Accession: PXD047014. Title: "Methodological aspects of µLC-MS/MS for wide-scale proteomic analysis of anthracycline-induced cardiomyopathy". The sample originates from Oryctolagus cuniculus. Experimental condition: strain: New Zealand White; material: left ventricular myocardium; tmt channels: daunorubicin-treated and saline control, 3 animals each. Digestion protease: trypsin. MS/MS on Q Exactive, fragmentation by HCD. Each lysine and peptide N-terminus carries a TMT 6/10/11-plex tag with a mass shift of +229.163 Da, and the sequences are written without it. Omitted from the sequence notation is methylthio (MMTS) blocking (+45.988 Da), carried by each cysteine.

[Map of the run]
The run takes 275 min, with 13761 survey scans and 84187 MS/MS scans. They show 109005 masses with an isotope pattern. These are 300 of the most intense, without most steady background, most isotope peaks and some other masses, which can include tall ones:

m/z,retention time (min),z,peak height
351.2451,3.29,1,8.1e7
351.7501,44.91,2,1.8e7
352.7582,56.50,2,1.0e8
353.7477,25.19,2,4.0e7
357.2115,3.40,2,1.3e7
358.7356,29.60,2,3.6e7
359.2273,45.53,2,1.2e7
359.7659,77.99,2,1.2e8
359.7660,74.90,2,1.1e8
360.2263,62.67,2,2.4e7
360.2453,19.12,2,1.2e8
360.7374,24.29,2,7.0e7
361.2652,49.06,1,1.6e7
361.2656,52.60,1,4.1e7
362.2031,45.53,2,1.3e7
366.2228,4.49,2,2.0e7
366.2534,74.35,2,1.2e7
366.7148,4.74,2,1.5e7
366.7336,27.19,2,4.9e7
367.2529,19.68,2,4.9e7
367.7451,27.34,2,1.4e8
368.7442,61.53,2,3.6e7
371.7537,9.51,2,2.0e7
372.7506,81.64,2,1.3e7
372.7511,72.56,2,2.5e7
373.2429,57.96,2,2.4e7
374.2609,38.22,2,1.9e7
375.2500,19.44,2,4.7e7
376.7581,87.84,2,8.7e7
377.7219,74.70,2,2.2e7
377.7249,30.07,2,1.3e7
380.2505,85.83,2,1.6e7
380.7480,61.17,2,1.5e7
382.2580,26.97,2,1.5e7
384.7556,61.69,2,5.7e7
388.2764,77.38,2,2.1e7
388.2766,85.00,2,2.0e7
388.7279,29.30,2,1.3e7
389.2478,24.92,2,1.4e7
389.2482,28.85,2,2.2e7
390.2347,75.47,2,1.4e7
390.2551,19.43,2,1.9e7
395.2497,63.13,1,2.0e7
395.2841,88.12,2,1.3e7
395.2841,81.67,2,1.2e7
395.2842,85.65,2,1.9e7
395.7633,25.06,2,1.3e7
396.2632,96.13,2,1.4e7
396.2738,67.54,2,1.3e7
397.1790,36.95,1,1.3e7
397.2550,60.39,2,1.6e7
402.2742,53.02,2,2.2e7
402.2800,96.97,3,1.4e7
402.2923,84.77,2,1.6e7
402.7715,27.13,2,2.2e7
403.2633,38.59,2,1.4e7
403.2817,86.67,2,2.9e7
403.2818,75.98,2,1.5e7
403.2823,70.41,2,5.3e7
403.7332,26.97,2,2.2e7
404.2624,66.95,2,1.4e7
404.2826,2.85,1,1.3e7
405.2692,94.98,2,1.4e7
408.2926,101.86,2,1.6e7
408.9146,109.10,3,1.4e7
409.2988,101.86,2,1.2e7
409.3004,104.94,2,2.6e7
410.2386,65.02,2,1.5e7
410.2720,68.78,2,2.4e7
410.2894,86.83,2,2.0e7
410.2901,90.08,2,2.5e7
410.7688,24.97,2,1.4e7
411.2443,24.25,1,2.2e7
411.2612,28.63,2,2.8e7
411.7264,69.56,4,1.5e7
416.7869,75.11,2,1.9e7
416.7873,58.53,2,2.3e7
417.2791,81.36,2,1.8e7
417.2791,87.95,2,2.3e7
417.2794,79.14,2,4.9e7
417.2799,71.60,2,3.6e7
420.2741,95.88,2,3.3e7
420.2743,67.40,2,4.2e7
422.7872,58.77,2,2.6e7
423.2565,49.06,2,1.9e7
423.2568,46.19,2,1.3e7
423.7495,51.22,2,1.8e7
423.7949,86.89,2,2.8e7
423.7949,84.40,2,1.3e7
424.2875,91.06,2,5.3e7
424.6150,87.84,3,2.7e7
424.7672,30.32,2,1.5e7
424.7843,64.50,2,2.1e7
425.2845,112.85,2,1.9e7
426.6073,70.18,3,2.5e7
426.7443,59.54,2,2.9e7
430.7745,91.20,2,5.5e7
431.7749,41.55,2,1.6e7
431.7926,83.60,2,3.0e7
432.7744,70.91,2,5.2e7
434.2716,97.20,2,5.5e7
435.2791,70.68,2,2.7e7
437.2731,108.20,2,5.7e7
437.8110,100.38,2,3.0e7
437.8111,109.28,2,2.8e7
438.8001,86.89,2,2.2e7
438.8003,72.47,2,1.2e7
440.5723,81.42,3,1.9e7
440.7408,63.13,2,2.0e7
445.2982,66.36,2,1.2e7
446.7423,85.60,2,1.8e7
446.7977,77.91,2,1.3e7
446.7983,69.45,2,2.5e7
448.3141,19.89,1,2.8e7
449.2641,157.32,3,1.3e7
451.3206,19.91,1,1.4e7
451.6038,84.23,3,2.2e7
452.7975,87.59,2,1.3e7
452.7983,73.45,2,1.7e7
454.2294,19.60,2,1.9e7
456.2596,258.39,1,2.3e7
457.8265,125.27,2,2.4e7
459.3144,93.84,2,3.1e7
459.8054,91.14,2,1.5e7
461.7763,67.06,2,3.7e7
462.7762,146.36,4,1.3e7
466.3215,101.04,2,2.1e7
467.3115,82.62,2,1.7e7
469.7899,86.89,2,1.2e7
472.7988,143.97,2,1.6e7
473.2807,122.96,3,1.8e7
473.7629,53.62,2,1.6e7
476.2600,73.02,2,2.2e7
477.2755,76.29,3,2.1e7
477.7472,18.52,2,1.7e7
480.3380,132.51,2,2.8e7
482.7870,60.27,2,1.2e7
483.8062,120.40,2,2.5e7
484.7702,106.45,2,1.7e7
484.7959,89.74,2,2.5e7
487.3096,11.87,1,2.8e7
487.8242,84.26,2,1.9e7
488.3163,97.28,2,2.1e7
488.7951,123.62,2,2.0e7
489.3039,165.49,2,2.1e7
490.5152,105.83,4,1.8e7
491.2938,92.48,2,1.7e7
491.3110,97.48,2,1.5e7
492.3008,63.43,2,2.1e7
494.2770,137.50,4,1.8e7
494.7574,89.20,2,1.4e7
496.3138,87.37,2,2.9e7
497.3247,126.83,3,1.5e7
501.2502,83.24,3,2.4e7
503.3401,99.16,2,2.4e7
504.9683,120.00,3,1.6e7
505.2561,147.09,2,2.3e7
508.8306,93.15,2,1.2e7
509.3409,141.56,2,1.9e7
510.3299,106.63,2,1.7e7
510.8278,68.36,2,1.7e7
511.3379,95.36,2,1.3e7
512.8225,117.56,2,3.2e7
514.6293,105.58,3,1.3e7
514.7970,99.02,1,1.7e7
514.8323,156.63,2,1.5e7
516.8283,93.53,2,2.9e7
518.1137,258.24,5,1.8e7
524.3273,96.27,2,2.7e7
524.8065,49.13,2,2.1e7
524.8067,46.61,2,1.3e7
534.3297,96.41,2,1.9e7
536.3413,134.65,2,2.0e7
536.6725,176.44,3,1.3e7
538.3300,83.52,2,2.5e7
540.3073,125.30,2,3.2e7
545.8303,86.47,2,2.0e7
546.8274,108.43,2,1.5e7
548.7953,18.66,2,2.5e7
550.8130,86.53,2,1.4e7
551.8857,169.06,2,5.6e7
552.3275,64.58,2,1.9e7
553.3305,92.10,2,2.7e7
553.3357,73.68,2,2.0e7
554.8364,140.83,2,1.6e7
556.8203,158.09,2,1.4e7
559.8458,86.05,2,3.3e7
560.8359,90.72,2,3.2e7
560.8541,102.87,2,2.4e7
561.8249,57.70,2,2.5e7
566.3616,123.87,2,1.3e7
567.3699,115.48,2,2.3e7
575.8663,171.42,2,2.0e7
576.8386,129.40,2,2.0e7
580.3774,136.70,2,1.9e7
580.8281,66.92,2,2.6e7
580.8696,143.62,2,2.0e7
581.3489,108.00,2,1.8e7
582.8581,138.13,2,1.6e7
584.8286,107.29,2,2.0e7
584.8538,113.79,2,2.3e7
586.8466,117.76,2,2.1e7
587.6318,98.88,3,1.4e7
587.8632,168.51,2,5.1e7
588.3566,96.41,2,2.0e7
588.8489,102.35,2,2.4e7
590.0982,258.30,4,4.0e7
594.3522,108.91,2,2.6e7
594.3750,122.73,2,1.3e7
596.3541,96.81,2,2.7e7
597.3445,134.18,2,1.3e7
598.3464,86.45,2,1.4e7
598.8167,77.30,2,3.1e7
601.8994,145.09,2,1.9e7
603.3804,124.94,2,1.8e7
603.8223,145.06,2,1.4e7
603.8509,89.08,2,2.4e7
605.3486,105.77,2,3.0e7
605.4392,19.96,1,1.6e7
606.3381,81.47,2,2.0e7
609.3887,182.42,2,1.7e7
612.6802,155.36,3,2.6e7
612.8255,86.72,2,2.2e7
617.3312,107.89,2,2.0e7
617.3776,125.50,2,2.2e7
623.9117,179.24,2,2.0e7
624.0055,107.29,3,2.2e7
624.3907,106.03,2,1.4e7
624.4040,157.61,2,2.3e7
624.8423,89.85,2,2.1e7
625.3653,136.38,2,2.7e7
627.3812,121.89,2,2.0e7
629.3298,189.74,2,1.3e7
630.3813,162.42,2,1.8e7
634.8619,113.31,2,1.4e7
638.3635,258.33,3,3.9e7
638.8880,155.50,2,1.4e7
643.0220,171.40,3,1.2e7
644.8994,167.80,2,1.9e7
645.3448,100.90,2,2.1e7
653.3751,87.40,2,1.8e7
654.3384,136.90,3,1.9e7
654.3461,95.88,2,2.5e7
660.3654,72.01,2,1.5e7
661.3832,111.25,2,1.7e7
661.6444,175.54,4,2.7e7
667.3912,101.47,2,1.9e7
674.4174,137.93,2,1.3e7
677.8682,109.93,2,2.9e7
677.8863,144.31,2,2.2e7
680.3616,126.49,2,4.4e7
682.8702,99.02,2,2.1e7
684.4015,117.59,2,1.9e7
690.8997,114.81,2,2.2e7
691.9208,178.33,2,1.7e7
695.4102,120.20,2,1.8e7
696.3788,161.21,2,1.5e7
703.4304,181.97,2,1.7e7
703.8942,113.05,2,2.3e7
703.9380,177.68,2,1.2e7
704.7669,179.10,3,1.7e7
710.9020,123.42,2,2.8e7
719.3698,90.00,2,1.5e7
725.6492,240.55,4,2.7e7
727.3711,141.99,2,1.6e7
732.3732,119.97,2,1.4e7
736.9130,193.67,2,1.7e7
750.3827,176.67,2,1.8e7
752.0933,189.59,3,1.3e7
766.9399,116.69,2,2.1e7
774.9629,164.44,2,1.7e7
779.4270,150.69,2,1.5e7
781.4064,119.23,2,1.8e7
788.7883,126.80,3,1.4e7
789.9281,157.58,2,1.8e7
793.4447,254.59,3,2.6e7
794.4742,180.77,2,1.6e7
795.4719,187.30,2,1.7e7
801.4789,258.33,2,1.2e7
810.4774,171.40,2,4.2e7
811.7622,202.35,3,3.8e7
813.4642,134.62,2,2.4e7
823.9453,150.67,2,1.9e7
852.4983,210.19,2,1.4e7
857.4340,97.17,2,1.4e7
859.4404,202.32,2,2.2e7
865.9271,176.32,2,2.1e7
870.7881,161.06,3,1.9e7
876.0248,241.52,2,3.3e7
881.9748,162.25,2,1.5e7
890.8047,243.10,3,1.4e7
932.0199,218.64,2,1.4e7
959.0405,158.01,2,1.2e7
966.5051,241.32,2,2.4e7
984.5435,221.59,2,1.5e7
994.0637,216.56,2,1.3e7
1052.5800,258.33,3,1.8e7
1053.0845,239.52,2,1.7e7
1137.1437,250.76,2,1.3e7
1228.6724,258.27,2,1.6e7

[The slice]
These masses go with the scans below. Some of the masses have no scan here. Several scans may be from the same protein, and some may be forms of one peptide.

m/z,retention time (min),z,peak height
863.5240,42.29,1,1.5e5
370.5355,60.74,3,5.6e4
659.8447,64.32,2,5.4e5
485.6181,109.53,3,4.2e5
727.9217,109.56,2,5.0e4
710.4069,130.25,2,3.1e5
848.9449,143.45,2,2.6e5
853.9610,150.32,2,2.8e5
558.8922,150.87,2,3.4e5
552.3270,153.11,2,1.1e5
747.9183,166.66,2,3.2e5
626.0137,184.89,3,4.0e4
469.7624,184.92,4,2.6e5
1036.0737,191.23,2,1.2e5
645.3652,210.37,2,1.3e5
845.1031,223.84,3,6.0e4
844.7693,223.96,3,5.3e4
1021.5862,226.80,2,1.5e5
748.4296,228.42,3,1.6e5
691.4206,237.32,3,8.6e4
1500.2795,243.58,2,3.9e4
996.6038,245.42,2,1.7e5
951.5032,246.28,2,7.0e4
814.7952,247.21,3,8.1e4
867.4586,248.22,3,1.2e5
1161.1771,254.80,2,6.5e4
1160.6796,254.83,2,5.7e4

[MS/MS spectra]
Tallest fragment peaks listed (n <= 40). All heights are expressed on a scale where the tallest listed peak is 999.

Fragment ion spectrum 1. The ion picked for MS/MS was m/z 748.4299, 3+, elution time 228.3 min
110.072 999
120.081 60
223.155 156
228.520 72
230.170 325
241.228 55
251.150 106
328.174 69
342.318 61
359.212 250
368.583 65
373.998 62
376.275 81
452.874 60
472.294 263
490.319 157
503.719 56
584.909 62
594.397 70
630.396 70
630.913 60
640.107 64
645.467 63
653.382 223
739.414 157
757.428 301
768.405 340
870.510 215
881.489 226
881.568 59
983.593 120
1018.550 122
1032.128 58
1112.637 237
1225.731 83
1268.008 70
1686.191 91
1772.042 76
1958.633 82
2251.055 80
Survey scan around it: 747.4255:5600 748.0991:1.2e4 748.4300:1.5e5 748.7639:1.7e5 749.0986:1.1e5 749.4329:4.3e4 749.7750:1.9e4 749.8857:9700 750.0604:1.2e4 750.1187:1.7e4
Hits:
#1 ELPSTLLELHLDYNK	99%
Source protein: Asporin (ASPN, G1U4P8)
Explained peaks: H immonium 110.072, internal LH-CO 223.155, intact tag 230.170, internal LH 251.150, b1 359.212, y1 376.275, b2 472.294, y2 490.319, y3 653.382, b5-H2O 739.414, b5 757.428, y4 768.405, b6 870.510, y5 881.489, b7 983.593, y6 1018.550, b8 1112.637, b9 1225.731

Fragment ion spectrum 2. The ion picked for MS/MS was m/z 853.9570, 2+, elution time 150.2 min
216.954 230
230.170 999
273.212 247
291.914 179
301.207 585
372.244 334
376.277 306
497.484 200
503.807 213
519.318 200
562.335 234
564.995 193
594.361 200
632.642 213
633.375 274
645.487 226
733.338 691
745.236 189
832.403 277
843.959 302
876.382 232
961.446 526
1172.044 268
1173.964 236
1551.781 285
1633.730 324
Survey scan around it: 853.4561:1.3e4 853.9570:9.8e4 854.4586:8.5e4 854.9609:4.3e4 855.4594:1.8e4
Hits:
#1 AAMDDVEIAGEK	99%
Source protein: MICOS complex subunit MIC60 (IMMT, G1SYR9)
Explained peaks: intact tag 230.170, a1 273.212, b1 301.207, b2 372.244, y1 376.277, y3 562.335, y4 633.375, b5 733.338, b6 832.403, b7 961.446

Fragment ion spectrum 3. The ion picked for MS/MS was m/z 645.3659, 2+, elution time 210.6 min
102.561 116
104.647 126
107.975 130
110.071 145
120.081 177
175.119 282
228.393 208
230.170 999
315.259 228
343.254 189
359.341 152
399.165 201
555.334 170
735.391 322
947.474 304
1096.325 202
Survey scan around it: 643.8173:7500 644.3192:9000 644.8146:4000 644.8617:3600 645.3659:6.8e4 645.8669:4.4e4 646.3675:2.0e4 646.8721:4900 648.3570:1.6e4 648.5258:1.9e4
Hits:
#1 IPDWFLNR	55%
#2 something else	45%
Source protein: Small ribosomal subunit protein uS13 (RPS18, G1TPG3), if the peptide is right
Explained peaks: F immonium 120.081, y1 175.119, intact tag 230.170, a1 315.259, b1 343.254, internal PDW 399.165, b3 555.334, y5 735.391, y7 947.474

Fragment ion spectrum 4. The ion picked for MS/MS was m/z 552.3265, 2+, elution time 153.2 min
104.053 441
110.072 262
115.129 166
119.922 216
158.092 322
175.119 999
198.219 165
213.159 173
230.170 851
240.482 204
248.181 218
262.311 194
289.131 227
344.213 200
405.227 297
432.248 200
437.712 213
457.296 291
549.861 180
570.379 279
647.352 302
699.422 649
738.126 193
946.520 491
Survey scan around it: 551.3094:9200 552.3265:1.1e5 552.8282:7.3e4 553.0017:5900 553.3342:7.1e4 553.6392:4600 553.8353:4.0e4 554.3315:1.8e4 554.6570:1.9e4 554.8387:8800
Hits:
#1 NLIEVMR	95%
Source protein: SAMM50 sorting and assembly machinery component (SAMM50, G1TNW8)
Explained peaks: M immonium 104.053, y1-NH3 158.092, y1 175.119, intact tag 230.170, y2-NH3 289.131, b1 344.213, y3 405.227, b2 457.296, b3 570.379, y5 647.352, b4 699.422

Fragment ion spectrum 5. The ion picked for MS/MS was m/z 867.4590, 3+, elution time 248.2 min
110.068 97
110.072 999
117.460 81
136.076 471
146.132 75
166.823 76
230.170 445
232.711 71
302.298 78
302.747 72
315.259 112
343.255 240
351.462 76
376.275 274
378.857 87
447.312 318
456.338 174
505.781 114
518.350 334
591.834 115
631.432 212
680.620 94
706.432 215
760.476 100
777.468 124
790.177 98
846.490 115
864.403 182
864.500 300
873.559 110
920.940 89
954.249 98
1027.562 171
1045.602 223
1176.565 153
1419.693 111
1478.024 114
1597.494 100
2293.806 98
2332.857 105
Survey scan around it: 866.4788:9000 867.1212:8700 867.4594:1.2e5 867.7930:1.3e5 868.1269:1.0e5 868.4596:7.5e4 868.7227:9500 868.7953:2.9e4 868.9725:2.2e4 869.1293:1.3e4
Hits:
#1 LLSYASYCIEHGDLELAAK	99%
Source protein: MICOS complex subunit MIC60 (IMMT, G1SYR9)
Explained peaks: H immonium 110.072, Y immonium 136.076, intact tag 230.170, a1 315.259, b1 343.255, y1 376.275, y2 447.312, b2 456.338, y3 518.350, y9²⁺ 591.834, y4 631.432, b4 706.432, y5 760.476, b5 777.468, b6-H2O 846.490, b13²⁺ 864.403, b6 864.500, y6 873.559, b14²⁺ 920.940, b7 1027.562, y8 1045.602, b8 1176.565

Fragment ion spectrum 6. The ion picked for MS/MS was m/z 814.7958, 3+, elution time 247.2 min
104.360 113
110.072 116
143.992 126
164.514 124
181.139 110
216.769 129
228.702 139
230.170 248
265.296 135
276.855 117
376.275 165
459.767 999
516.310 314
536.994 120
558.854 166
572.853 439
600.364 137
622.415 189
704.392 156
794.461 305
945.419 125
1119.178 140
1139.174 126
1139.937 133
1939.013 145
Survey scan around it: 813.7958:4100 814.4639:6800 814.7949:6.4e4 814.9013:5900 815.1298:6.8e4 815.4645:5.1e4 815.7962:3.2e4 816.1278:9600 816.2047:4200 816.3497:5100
Hits:
#1 TKDDIIICEIGDVFK	90%
Source protein: SAMM50 sorting and assembly machinery component (SAMM50, G1TNW8)
Explained peaks: intact tag 230.170, y1 376.275, b4²⁺ 459.767, b5²⁺ 516.310, b6²⁺ 572.853, y3 622.415, y5 794.461

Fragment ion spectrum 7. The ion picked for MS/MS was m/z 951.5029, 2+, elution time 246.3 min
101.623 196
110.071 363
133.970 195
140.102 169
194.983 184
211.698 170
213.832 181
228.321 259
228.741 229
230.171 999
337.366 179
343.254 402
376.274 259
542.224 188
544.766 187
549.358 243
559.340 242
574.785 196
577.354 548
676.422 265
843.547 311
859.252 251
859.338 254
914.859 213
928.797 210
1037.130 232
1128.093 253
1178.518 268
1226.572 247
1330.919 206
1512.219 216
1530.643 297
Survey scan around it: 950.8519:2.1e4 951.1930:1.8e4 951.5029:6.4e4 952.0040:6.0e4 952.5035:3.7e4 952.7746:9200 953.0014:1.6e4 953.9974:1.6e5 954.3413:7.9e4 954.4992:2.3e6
Hits:
#1 LFSVPDFVGDACK	90%
Source protein: Major vault protein (MVP, G1SVM1)
Explained peaks: intact tag 230.171, b1 343.254, y1 376.274, a3 549.358, b3-H2O 559.340, b3 577.354, b4 676.422, y9 1226.572

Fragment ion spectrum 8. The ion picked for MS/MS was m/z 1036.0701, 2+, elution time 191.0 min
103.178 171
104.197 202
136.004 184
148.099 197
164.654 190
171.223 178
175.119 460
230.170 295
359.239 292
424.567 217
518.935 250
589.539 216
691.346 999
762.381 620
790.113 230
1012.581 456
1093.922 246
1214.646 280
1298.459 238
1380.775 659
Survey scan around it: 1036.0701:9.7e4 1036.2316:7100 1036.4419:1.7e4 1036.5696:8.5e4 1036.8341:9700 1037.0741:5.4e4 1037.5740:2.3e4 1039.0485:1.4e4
Hits:
#1 TSSADAPTVPLGSAVEALR	90%
Source protein: MICOS complex subunit MIC60 (IMMT, G1SYR9)
Explained peaks: y1 175.119, intact tag 230.170, y3 359.239, b5 691.346, b6 762.381, y10 1012.581, y14 1380.775

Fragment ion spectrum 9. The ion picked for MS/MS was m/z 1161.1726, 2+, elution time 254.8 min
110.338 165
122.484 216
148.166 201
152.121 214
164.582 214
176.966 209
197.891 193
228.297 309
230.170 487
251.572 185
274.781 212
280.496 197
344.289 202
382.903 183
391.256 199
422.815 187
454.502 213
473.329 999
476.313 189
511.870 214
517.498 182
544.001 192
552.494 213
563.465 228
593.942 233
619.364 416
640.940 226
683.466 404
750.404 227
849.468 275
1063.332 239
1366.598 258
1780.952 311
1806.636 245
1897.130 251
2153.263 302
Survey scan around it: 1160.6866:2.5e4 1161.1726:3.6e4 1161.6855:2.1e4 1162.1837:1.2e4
Hits:
#1 LFEMVLGSAPYSIPLPK with an M+1 precursor	80%
#2 something else	20%
Source protein: MICOS complex subunit MIC60 (IMMT, G1SYR9), if the peptide is right
Explained peaks: intact tag 230.170, y2 473.329, b3 619.364, y4 683.466, b4 750.404, b5 849.468

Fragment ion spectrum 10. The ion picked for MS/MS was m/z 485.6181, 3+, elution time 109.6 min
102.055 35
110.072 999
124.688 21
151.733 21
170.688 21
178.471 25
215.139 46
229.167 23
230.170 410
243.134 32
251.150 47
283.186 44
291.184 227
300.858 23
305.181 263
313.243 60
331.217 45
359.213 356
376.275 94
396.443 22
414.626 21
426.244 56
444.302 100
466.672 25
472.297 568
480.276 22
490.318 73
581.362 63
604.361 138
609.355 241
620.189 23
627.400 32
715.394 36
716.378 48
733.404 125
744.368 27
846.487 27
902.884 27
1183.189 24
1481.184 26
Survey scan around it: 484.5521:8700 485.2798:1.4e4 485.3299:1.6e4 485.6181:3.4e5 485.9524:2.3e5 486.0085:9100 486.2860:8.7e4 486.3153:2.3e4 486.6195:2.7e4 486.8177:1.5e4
Hits:
#1 EIHLENNK	99%
Source protein: Asporin (ASPN, G1U4P8)
Explained peaks: E immonium 102.055, H immonium 110.072, internal LE-CO 215.139, intact tag 230.170, internal LE 243.134, internal IH 251.150, b3²⁺ 305.181, a1 331.217, b1 359.213, y1 376.275, b5²⁺ 426.244, a2 444.302, b2 472.297, y2 490.318, a3 581.362, y3 604.361, b3 609.355, y4-H2O 715.394, y4-NH3 716.378, y4 733.404, y5 846.487

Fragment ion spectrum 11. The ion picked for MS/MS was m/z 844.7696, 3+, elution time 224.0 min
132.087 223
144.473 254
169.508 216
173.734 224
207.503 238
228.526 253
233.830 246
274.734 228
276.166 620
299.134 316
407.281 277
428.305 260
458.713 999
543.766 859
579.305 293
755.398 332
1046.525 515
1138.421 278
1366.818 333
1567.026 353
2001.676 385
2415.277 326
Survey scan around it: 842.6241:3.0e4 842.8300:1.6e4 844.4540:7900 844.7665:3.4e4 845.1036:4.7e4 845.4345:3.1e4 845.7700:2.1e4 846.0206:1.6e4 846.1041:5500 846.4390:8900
Hits:
#1 VVHCSDLGLTSVPSNIPFDTR	90%
Source protein: Asporin (ASPN, G1U4P8)
Explained peaks: y2 276.166, internal PSN 299.134, b2 428.305, b6²⁺ 458.713, b8²⁺ 543.766, y9 1046.525

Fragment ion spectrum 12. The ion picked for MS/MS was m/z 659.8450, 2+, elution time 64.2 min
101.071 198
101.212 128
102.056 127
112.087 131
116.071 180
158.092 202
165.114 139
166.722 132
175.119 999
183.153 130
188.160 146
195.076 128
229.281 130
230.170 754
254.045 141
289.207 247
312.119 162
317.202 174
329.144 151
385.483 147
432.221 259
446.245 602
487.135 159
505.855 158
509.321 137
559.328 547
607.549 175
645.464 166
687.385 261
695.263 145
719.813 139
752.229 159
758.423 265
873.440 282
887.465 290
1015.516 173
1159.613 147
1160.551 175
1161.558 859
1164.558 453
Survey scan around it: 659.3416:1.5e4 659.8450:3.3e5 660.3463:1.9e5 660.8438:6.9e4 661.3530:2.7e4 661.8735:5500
Hits:
#1 SEIQAEQER	99%
Source protein: MICOS complex subunit MIC60 (IMMT, G1SYR9)
Explained peaks: Q immonium 101.071, E immonium 102.056, R-NH3 immonium 112.087, y1-NH3 158.092, y1 175.119, intact tag 230.170, a1 289.207, b1 317.202, internal QAE 329.144, y3 432.221, b2 446.245, b3 559.328, b4 687.385, b5 758.423, y7 873.440, b6 887.465, b7 1015.516

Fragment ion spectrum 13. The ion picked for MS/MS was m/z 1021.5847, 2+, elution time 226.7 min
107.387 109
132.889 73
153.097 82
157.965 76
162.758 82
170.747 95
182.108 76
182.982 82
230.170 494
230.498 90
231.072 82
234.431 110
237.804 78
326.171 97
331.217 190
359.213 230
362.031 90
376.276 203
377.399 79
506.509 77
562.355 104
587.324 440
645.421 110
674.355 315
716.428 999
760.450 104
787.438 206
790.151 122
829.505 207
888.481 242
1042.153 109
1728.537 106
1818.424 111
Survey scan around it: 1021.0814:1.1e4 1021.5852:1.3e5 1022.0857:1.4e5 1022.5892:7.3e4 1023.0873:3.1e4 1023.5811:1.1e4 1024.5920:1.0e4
Hits:
#1 ELDSITPEVLPGWK	99%
Source protein: MICOS complex subunit MIC60 (IMMT, G1SYR9)
Explained peaks: intact tag 230.170, internal PEV 326.171, a1 331.217, b1 359.213, y1 376.276, y2 562.355, b3 587.324, b4 674.355, y4 716.428, b5 787.438, y5 829.505, b6 888.481

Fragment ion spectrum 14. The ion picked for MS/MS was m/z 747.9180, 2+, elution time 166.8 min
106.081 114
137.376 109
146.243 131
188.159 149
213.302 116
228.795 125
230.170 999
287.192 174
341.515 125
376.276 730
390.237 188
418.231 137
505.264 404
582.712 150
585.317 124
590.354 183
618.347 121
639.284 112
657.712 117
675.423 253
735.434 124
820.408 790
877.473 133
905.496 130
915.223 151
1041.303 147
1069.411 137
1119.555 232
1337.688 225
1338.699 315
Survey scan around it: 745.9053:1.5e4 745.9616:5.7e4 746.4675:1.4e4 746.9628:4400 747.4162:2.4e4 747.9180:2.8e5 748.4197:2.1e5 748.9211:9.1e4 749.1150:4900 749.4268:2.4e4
Hits:
#1 GMSISDLADK	99%
Source protein: MICOS complex subunit MIC60 (IMMT, G1SYR9)
Explained peaks: intact tag 230.170, b1 287.192, y1 376.276, a2 390.237, b2 418.231, b3 505.264, a4 590.354, b4 618.347, y4 675.423, b6 820.408, b9 1119.555

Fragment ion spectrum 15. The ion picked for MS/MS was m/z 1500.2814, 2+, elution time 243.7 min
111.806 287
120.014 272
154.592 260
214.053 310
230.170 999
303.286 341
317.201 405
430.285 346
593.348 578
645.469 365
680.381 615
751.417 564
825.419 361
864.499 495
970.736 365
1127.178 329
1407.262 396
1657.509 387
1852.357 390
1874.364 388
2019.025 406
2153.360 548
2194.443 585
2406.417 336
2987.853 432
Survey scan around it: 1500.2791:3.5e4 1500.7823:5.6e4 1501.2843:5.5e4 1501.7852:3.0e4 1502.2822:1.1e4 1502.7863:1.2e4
Hits:
#1 SLYSAISLSNNPVNYWEIQPATFR	90%
Source protein: Asporin (ASPN, G1U4P8)
Explained peaks: intact tag 230.170, b1 317.201, b2 430.285, b3 593.348, b4 680.381, b5 751.417, b6 864.499

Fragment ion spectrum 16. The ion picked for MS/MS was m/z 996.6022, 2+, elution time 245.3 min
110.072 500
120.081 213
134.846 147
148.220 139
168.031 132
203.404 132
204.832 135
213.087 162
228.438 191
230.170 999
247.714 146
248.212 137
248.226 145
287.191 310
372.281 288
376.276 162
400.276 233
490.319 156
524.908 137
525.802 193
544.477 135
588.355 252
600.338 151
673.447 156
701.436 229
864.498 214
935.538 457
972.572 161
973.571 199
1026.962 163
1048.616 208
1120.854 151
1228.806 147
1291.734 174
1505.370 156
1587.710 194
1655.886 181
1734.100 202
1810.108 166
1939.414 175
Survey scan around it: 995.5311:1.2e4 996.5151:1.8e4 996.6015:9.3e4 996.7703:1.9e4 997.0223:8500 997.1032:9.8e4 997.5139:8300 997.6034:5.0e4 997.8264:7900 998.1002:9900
Hits:
#1 GLTSLYALILNNNK	99%
Source protein: Asporin (ASPN, G1U4P8)
Explained peaks: intact tag 230.170, b1 287.191, a2 372.281, y1 376.276, b2 400.276, y2 490.319, b4 588.355, a5 673.447, b5 701.436, b6 864.498, b7 935.538, b8 1048.616, y9 1291.734

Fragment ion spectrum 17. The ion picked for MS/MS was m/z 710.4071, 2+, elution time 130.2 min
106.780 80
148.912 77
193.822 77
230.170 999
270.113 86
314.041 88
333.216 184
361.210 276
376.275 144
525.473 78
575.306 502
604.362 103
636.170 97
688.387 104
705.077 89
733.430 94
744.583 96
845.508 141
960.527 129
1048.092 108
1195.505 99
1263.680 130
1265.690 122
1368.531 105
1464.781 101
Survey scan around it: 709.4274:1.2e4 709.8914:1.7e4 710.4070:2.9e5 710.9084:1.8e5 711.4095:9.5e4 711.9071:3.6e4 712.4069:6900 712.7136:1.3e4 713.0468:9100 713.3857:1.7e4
Hits:
#1 MVDLQNNK	99%
Source protein: Asporin (ASPN, G1U4P8)
Explained peaks: intact tag 230.170, a1 333.216, b1 361.210, y1 376.275, b3 575.306, y3 604.362, b4 688.387, y5 845.508, y6 960.527

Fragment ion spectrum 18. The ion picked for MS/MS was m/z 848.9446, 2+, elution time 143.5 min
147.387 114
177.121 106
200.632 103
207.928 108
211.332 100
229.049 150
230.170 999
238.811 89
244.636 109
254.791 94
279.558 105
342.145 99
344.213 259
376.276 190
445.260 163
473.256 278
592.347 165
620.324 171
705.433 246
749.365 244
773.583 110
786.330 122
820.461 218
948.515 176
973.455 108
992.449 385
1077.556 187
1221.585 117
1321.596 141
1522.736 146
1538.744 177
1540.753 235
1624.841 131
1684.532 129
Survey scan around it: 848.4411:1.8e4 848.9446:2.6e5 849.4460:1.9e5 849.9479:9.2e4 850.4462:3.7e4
Hits:
#1 NEFEQDLSEK	99%
Source protein: MICOS complex subunit MIC60 (IMMT, G1SYR9)
Explained peaks: intact tag 230.170, b1 344.213, y1 376.276, a2 445.260, b2 473.256, y3 592.347, b3 620.324, y4 705.433, b4 749.365, y5 820.461, y6 948.515, b6 992.449, y7 1077.556, b9 1321.596

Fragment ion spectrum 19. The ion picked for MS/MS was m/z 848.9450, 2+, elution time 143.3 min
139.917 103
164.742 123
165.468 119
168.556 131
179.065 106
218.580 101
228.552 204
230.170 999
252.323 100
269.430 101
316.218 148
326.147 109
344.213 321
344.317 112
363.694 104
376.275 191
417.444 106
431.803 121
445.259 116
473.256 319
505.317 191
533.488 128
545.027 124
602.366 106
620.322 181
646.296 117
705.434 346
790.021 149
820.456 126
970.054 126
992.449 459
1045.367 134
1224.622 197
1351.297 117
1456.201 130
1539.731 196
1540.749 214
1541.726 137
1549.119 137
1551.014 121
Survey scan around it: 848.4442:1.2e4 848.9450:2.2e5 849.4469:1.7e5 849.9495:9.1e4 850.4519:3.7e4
The same precursor as scan 18 and at about the same time. Recurring here: scan 18's b1, b2, b3, b6, y1, y4 and y5.
Hits:
#1 NEFEQDLSEK	99%
Source protein: MICOS complex subunit MIC60 (IMMT, G1SYR9)
Explained peaks: intact tag 230.170, a1 316.218, b1 344.213, y1 376.275, a2 445.259, b2 473.256, y2 505.317, b3 620.322, y4 705.434, y5 820.456, b6 992.449, y8 1224.622

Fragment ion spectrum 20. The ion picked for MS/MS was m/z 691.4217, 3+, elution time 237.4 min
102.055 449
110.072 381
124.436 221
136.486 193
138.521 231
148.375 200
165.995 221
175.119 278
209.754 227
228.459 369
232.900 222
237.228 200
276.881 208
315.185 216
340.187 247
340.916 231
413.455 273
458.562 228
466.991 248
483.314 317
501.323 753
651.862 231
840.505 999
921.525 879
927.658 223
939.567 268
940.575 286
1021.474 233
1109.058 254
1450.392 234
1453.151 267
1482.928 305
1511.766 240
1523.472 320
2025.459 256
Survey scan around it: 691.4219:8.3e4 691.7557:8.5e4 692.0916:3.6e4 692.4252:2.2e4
Hits:
#1 GITPLEVVLPNTALHLR	90%
Source protein: Major vault protein (MVP, G1SVM1)
Explained peaks: E immonium 102.055, H immonium 110.072, y1 175.119, internal PLE 340.187, b3-H2O 483.314, b3 501.323, b6 840.505, y8 921.525, b7 939.567, b16-H2O²⁺ 940.575

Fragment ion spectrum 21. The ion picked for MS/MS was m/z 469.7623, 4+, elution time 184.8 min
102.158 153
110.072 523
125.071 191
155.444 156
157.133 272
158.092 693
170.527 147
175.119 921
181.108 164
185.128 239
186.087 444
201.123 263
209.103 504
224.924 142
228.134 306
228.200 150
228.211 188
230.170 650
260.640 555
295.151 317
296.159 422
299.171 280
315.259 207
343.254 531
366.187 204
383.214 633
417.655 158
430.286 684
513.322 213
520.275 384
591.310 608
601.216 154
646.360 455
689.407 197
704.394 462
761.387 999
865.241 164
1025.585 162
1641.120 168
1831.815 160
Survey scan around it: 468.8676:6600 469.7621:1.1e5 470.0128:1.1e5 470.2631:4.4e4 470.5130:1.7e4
Hits:
#1 LSTDDLNALIAHAHR	99%
Source protein: MICOS complex subunit MIC60 (IMMT, G1SYR9)
Explained peaks: H immonium 110.072, internal AL-CO 157.133, y1-NH3 158.092, y1 175.119, internal AH-CO 181.108, internal AL 185.128, internal NA 186.087, internal AH 209.103, internal LN 228.134, intact tag 230.170, y4²⁺ 260.640, y2-NH3 295.151, y5²⁺ 296.159, internal LNA 299.171, a1 315.259, b1 343.254, y3-NH3 366.187, y3 383.214, b2 430.286, b3-H2O 513.322, y4 520.275, y5 591.310, b4 646.360, y6 704.394, b5 761.387

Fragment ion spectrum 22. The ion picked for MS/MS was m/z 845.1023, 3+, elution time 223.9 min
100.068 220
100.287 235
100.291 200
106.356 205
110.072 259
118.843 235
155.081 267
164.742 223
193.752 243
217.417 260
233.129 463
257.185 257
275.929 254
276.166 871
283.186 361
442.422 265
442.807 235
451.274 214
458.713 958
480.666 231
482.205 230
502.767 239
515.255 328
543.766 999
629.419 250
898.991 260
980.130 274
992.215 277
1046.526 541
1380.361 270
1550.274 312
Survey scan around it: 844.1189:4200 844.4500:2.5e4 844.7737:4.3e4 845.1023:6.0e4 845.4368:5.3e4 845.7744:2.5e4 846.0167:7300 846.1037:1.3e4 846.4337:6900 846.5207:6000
Hits:
#1 VVHCSDLGLTSVPSNIPFDTR with an M+1 precursor	90%
Source protein: Asporin (ASPN, G1U4P8)
Explained peaks: H immonium 110.072, y2 276.166, b3²⁺ 283.186, b6²⁺ 458.713, b7²⁺ 515.255, b8²⁺ 543.766, y9 1046.526

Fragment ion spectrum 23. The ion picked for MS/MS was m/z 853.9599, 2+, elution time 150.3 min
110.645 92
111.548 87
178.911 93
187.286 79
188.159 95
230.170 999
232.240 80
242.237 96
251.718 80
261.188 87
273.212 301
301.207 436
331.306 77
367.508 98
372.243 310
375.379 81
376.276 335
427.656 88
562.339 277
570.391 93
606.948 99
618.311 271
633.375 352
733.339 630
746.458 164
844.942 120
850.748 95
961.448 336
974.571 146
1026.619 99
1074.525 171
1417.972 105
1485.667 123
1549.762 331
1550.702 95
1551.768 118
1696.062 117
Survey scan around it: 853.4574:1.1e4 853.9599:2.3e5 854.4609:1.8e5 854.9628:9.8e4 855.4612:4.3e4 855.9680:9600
Same precursor as scan 2 and at about the same time. The peaks in common include scan 2's b1, b2, b5, b7, y1, y3 and y4.
Hits:
#1 AAMDDVEIAGEK	99%
Source protein: MICOS complex subunit MIC60 (IMMT, G1SYR9)
Explained peaks: intact tag 230.170, a1 273.212, b1 301.207, b2 372.243, y1 376.276, y3 562.339, b4 618.311, y4 633.375, b5 733.339, y5 746.458, p-H2O²⁺ 844.942, b7 961.448, y7 974.571, b8 1074.525

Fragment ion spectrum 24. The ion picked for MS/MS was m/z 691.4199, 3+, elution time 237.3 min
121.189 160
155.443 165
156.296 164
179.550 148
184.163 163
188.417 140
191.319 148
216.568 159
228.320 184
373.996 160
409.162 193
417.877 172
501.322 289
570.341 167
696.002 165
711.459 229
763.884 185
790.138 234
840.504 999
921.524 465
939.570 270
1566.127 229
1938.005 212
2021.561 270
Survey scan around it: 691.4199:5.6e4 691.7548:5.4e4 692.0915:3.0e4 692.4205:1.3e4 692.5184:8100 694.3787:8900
Same precursor as scan 20 and at about the same time. Recurring here: scan 20's b3, b6, b7 and y8.
Hits:
#1 GITPLEVVLPNTALHLR	90%
Source protein: Major vault protein (MVP, G1SVM1)
Explained peaks: b3 501.322, b5 711.459, b6 840.504, y8 921.524, b7 939.570

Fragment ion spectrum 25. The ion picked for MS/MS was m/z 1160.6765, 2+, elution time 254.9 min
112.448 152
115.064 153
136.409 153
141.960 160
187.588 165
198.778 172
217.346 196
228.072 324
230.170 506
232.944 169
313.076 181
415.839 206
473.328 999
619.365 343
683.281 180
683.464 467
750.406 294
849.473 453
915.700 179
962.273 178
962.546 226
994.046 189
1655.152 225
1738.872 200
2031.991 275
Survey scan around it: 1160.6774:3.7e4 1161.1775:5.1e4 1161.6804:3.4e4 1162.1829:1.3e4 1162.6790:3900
Hits:
#1 LFEMVLGSAPYSIPLPK	90%
Source protein: MICOS complex subunit MIC60 (IMMT, G1SYR9)
Explained peaks: intact tag 230.170, y2 473.328, b3 619.365, y4 683.464, b4 750.406, b5 849.473

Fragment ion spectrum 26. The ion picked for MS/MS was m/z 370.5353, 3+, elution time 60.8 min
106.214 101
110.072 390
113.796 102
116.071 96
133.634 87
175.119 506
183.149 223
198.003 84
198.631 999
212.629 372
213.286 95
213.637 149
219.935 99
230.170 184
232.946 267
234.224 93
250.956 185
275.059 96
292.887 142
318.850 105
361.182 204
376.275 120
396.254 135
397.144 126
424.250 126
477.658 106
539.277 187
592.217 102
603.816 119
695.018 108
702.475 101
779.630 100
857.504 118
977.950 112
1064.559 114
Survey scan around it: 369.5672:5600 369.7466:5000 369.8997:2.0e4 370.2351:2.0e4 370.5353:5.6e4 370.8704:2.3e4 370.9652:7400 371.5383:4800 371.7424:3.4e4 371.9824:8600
Hits:
#1 GHDPLADR	25%
#2 something else	75%
Source protein: Major vault protein (MVP, G1SVM1), if the peptide is right
Explained peaks: H immonium 110.072, y1 175.119, b2²⁺ 212.629, intact tag 230.170, y3 361.182, a2 396.254, b2 424.250, b3 539.277

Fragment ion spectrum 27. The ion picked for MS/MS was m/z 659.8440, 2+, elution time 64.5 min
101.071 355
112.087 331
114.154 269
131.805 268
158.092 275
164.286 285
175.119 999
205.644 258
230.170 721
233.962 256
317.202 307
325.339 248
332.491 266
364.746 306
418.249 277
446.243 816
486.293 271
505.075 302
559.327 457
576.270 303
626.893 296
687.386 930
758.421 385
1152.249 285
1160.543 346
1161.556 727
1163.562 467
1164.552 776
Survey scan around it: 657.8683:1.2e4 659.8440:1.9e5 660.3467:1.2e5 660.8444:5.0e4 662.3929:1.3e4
Same precursor as scan 12 and at about the same time. Recurring here: that scan's b1, b2, b3, b4, b5 and y1.
Hits:
#1 SEIQAEQER	99%
Source protein: MICOS complex subunit MIC60 (IMMT, G1SYR9)
Explained peaks: Q immonium 101.071, R-NH3 immonium 112.087, y1-NH3 158.092, y1 175.119, intact tag 230.170, b1 317.202, a2 418.249, b2 446.243, b3 559.327, b4 687.386, b5 758.421

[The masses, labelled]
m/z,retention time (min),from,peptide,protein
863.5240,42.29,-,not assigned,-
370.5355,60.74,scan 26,GHDPLADR (only a guess),"MVP, if the peptide is right"
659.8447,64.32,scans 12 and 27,SEIQAEQER,IMMT
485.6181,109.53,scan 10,EIHLENNK,ASPN
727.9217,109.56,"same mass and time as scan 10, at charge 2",EIHLENNK,ASPN
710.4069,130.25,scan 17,MVDLQNNK,ASPN
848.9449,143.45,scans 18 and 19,NEFEQDLSEK,IMMT
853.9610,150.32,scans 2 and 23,AAMDDVEIAGEK,IMMT
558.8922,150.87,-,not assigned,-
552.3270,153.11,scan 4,NLIEVMR,SAMM50
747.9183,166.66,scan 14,GMSISDLADK,IMMT
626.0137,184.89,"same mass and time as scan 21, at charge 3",LSTDDLNALIAHAHR,IMMT
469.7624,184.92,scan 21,LSTDDLNALIAHAHR,IMMT
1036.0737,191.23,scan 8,TSSADAPTVPLGSAVEALR,IMMT
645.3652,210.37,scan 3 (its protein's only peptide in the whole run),IPDWFLNR (uncertain),"RPS18, if the peptide is right (rests on one peptide)"
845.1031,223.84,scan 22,VVHCSDLGLTSVPSNIPFDTR with an M+1 precursor,ASPN
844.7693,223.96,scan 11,VVHCSDLGLTSVPSNIPFDTR,ASPN
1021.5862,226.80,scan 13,ELDSITPEVLPGWK,IMMT
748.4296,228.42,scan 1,ELPSTLLELHLDYNK,ASPN
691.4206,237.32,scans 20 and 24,GITPLEVVLPNTALHLR,MVP
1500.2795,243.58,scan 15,SLYSAISLSNNPVNYWEIQPATFR,ASPN
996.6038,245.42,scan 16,GLTSLYALILNNNK,ASPN
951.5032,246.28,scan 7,LFSVPDFVGDACK,MVP
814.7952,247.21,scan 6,TKDDIIICEIGDVFK,SAMM50
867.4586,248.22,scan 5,LLSYASYCIEHGDLELAAK,IMMT
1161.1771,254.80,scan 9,LFEMVLGSAPYSIPLPK with an M+1 precursor (uncertain),"IMMT, if the peptide is right"
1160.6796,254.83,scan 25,LFEMVLGSAPYSIPLPK,IMMT

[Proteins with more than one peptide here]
- Scans 1, 10, 11, 15, 16, 17 and 22: 6 peptides of Asporin (ASPN, G1U4P8). These scans cover residues 79-107, 118-131, 231-245, 286-293 and 335-358 of its 373 residues.
- Scans 2, 5, 8, 12, 13, 14, 18, 19, 21, 23, 25 and 27: 9 peptides of MICOS complex subunit MIC60 (IMMT, G1SYR9). These scans cover residues 85-101, 258-269, 372-410, 458-466, 507-516, 582-600 and 690-708 of its 758 residues. Scan 9 may belong here too.
- Scans 4 and 6: 2 peptides of SAMM50 sorting and assembly machinery component (SAMM50, G1TNW8). These scans cover residues 58-72 and 75-81 of its 361 residues.
- Scans 7, 20 and 24: 2 peptides of Major vault protein (MVP, G1SVM1). These scans cover residues 108-124 and 561-573 of its 890 residues. Scan 26 may belong here too.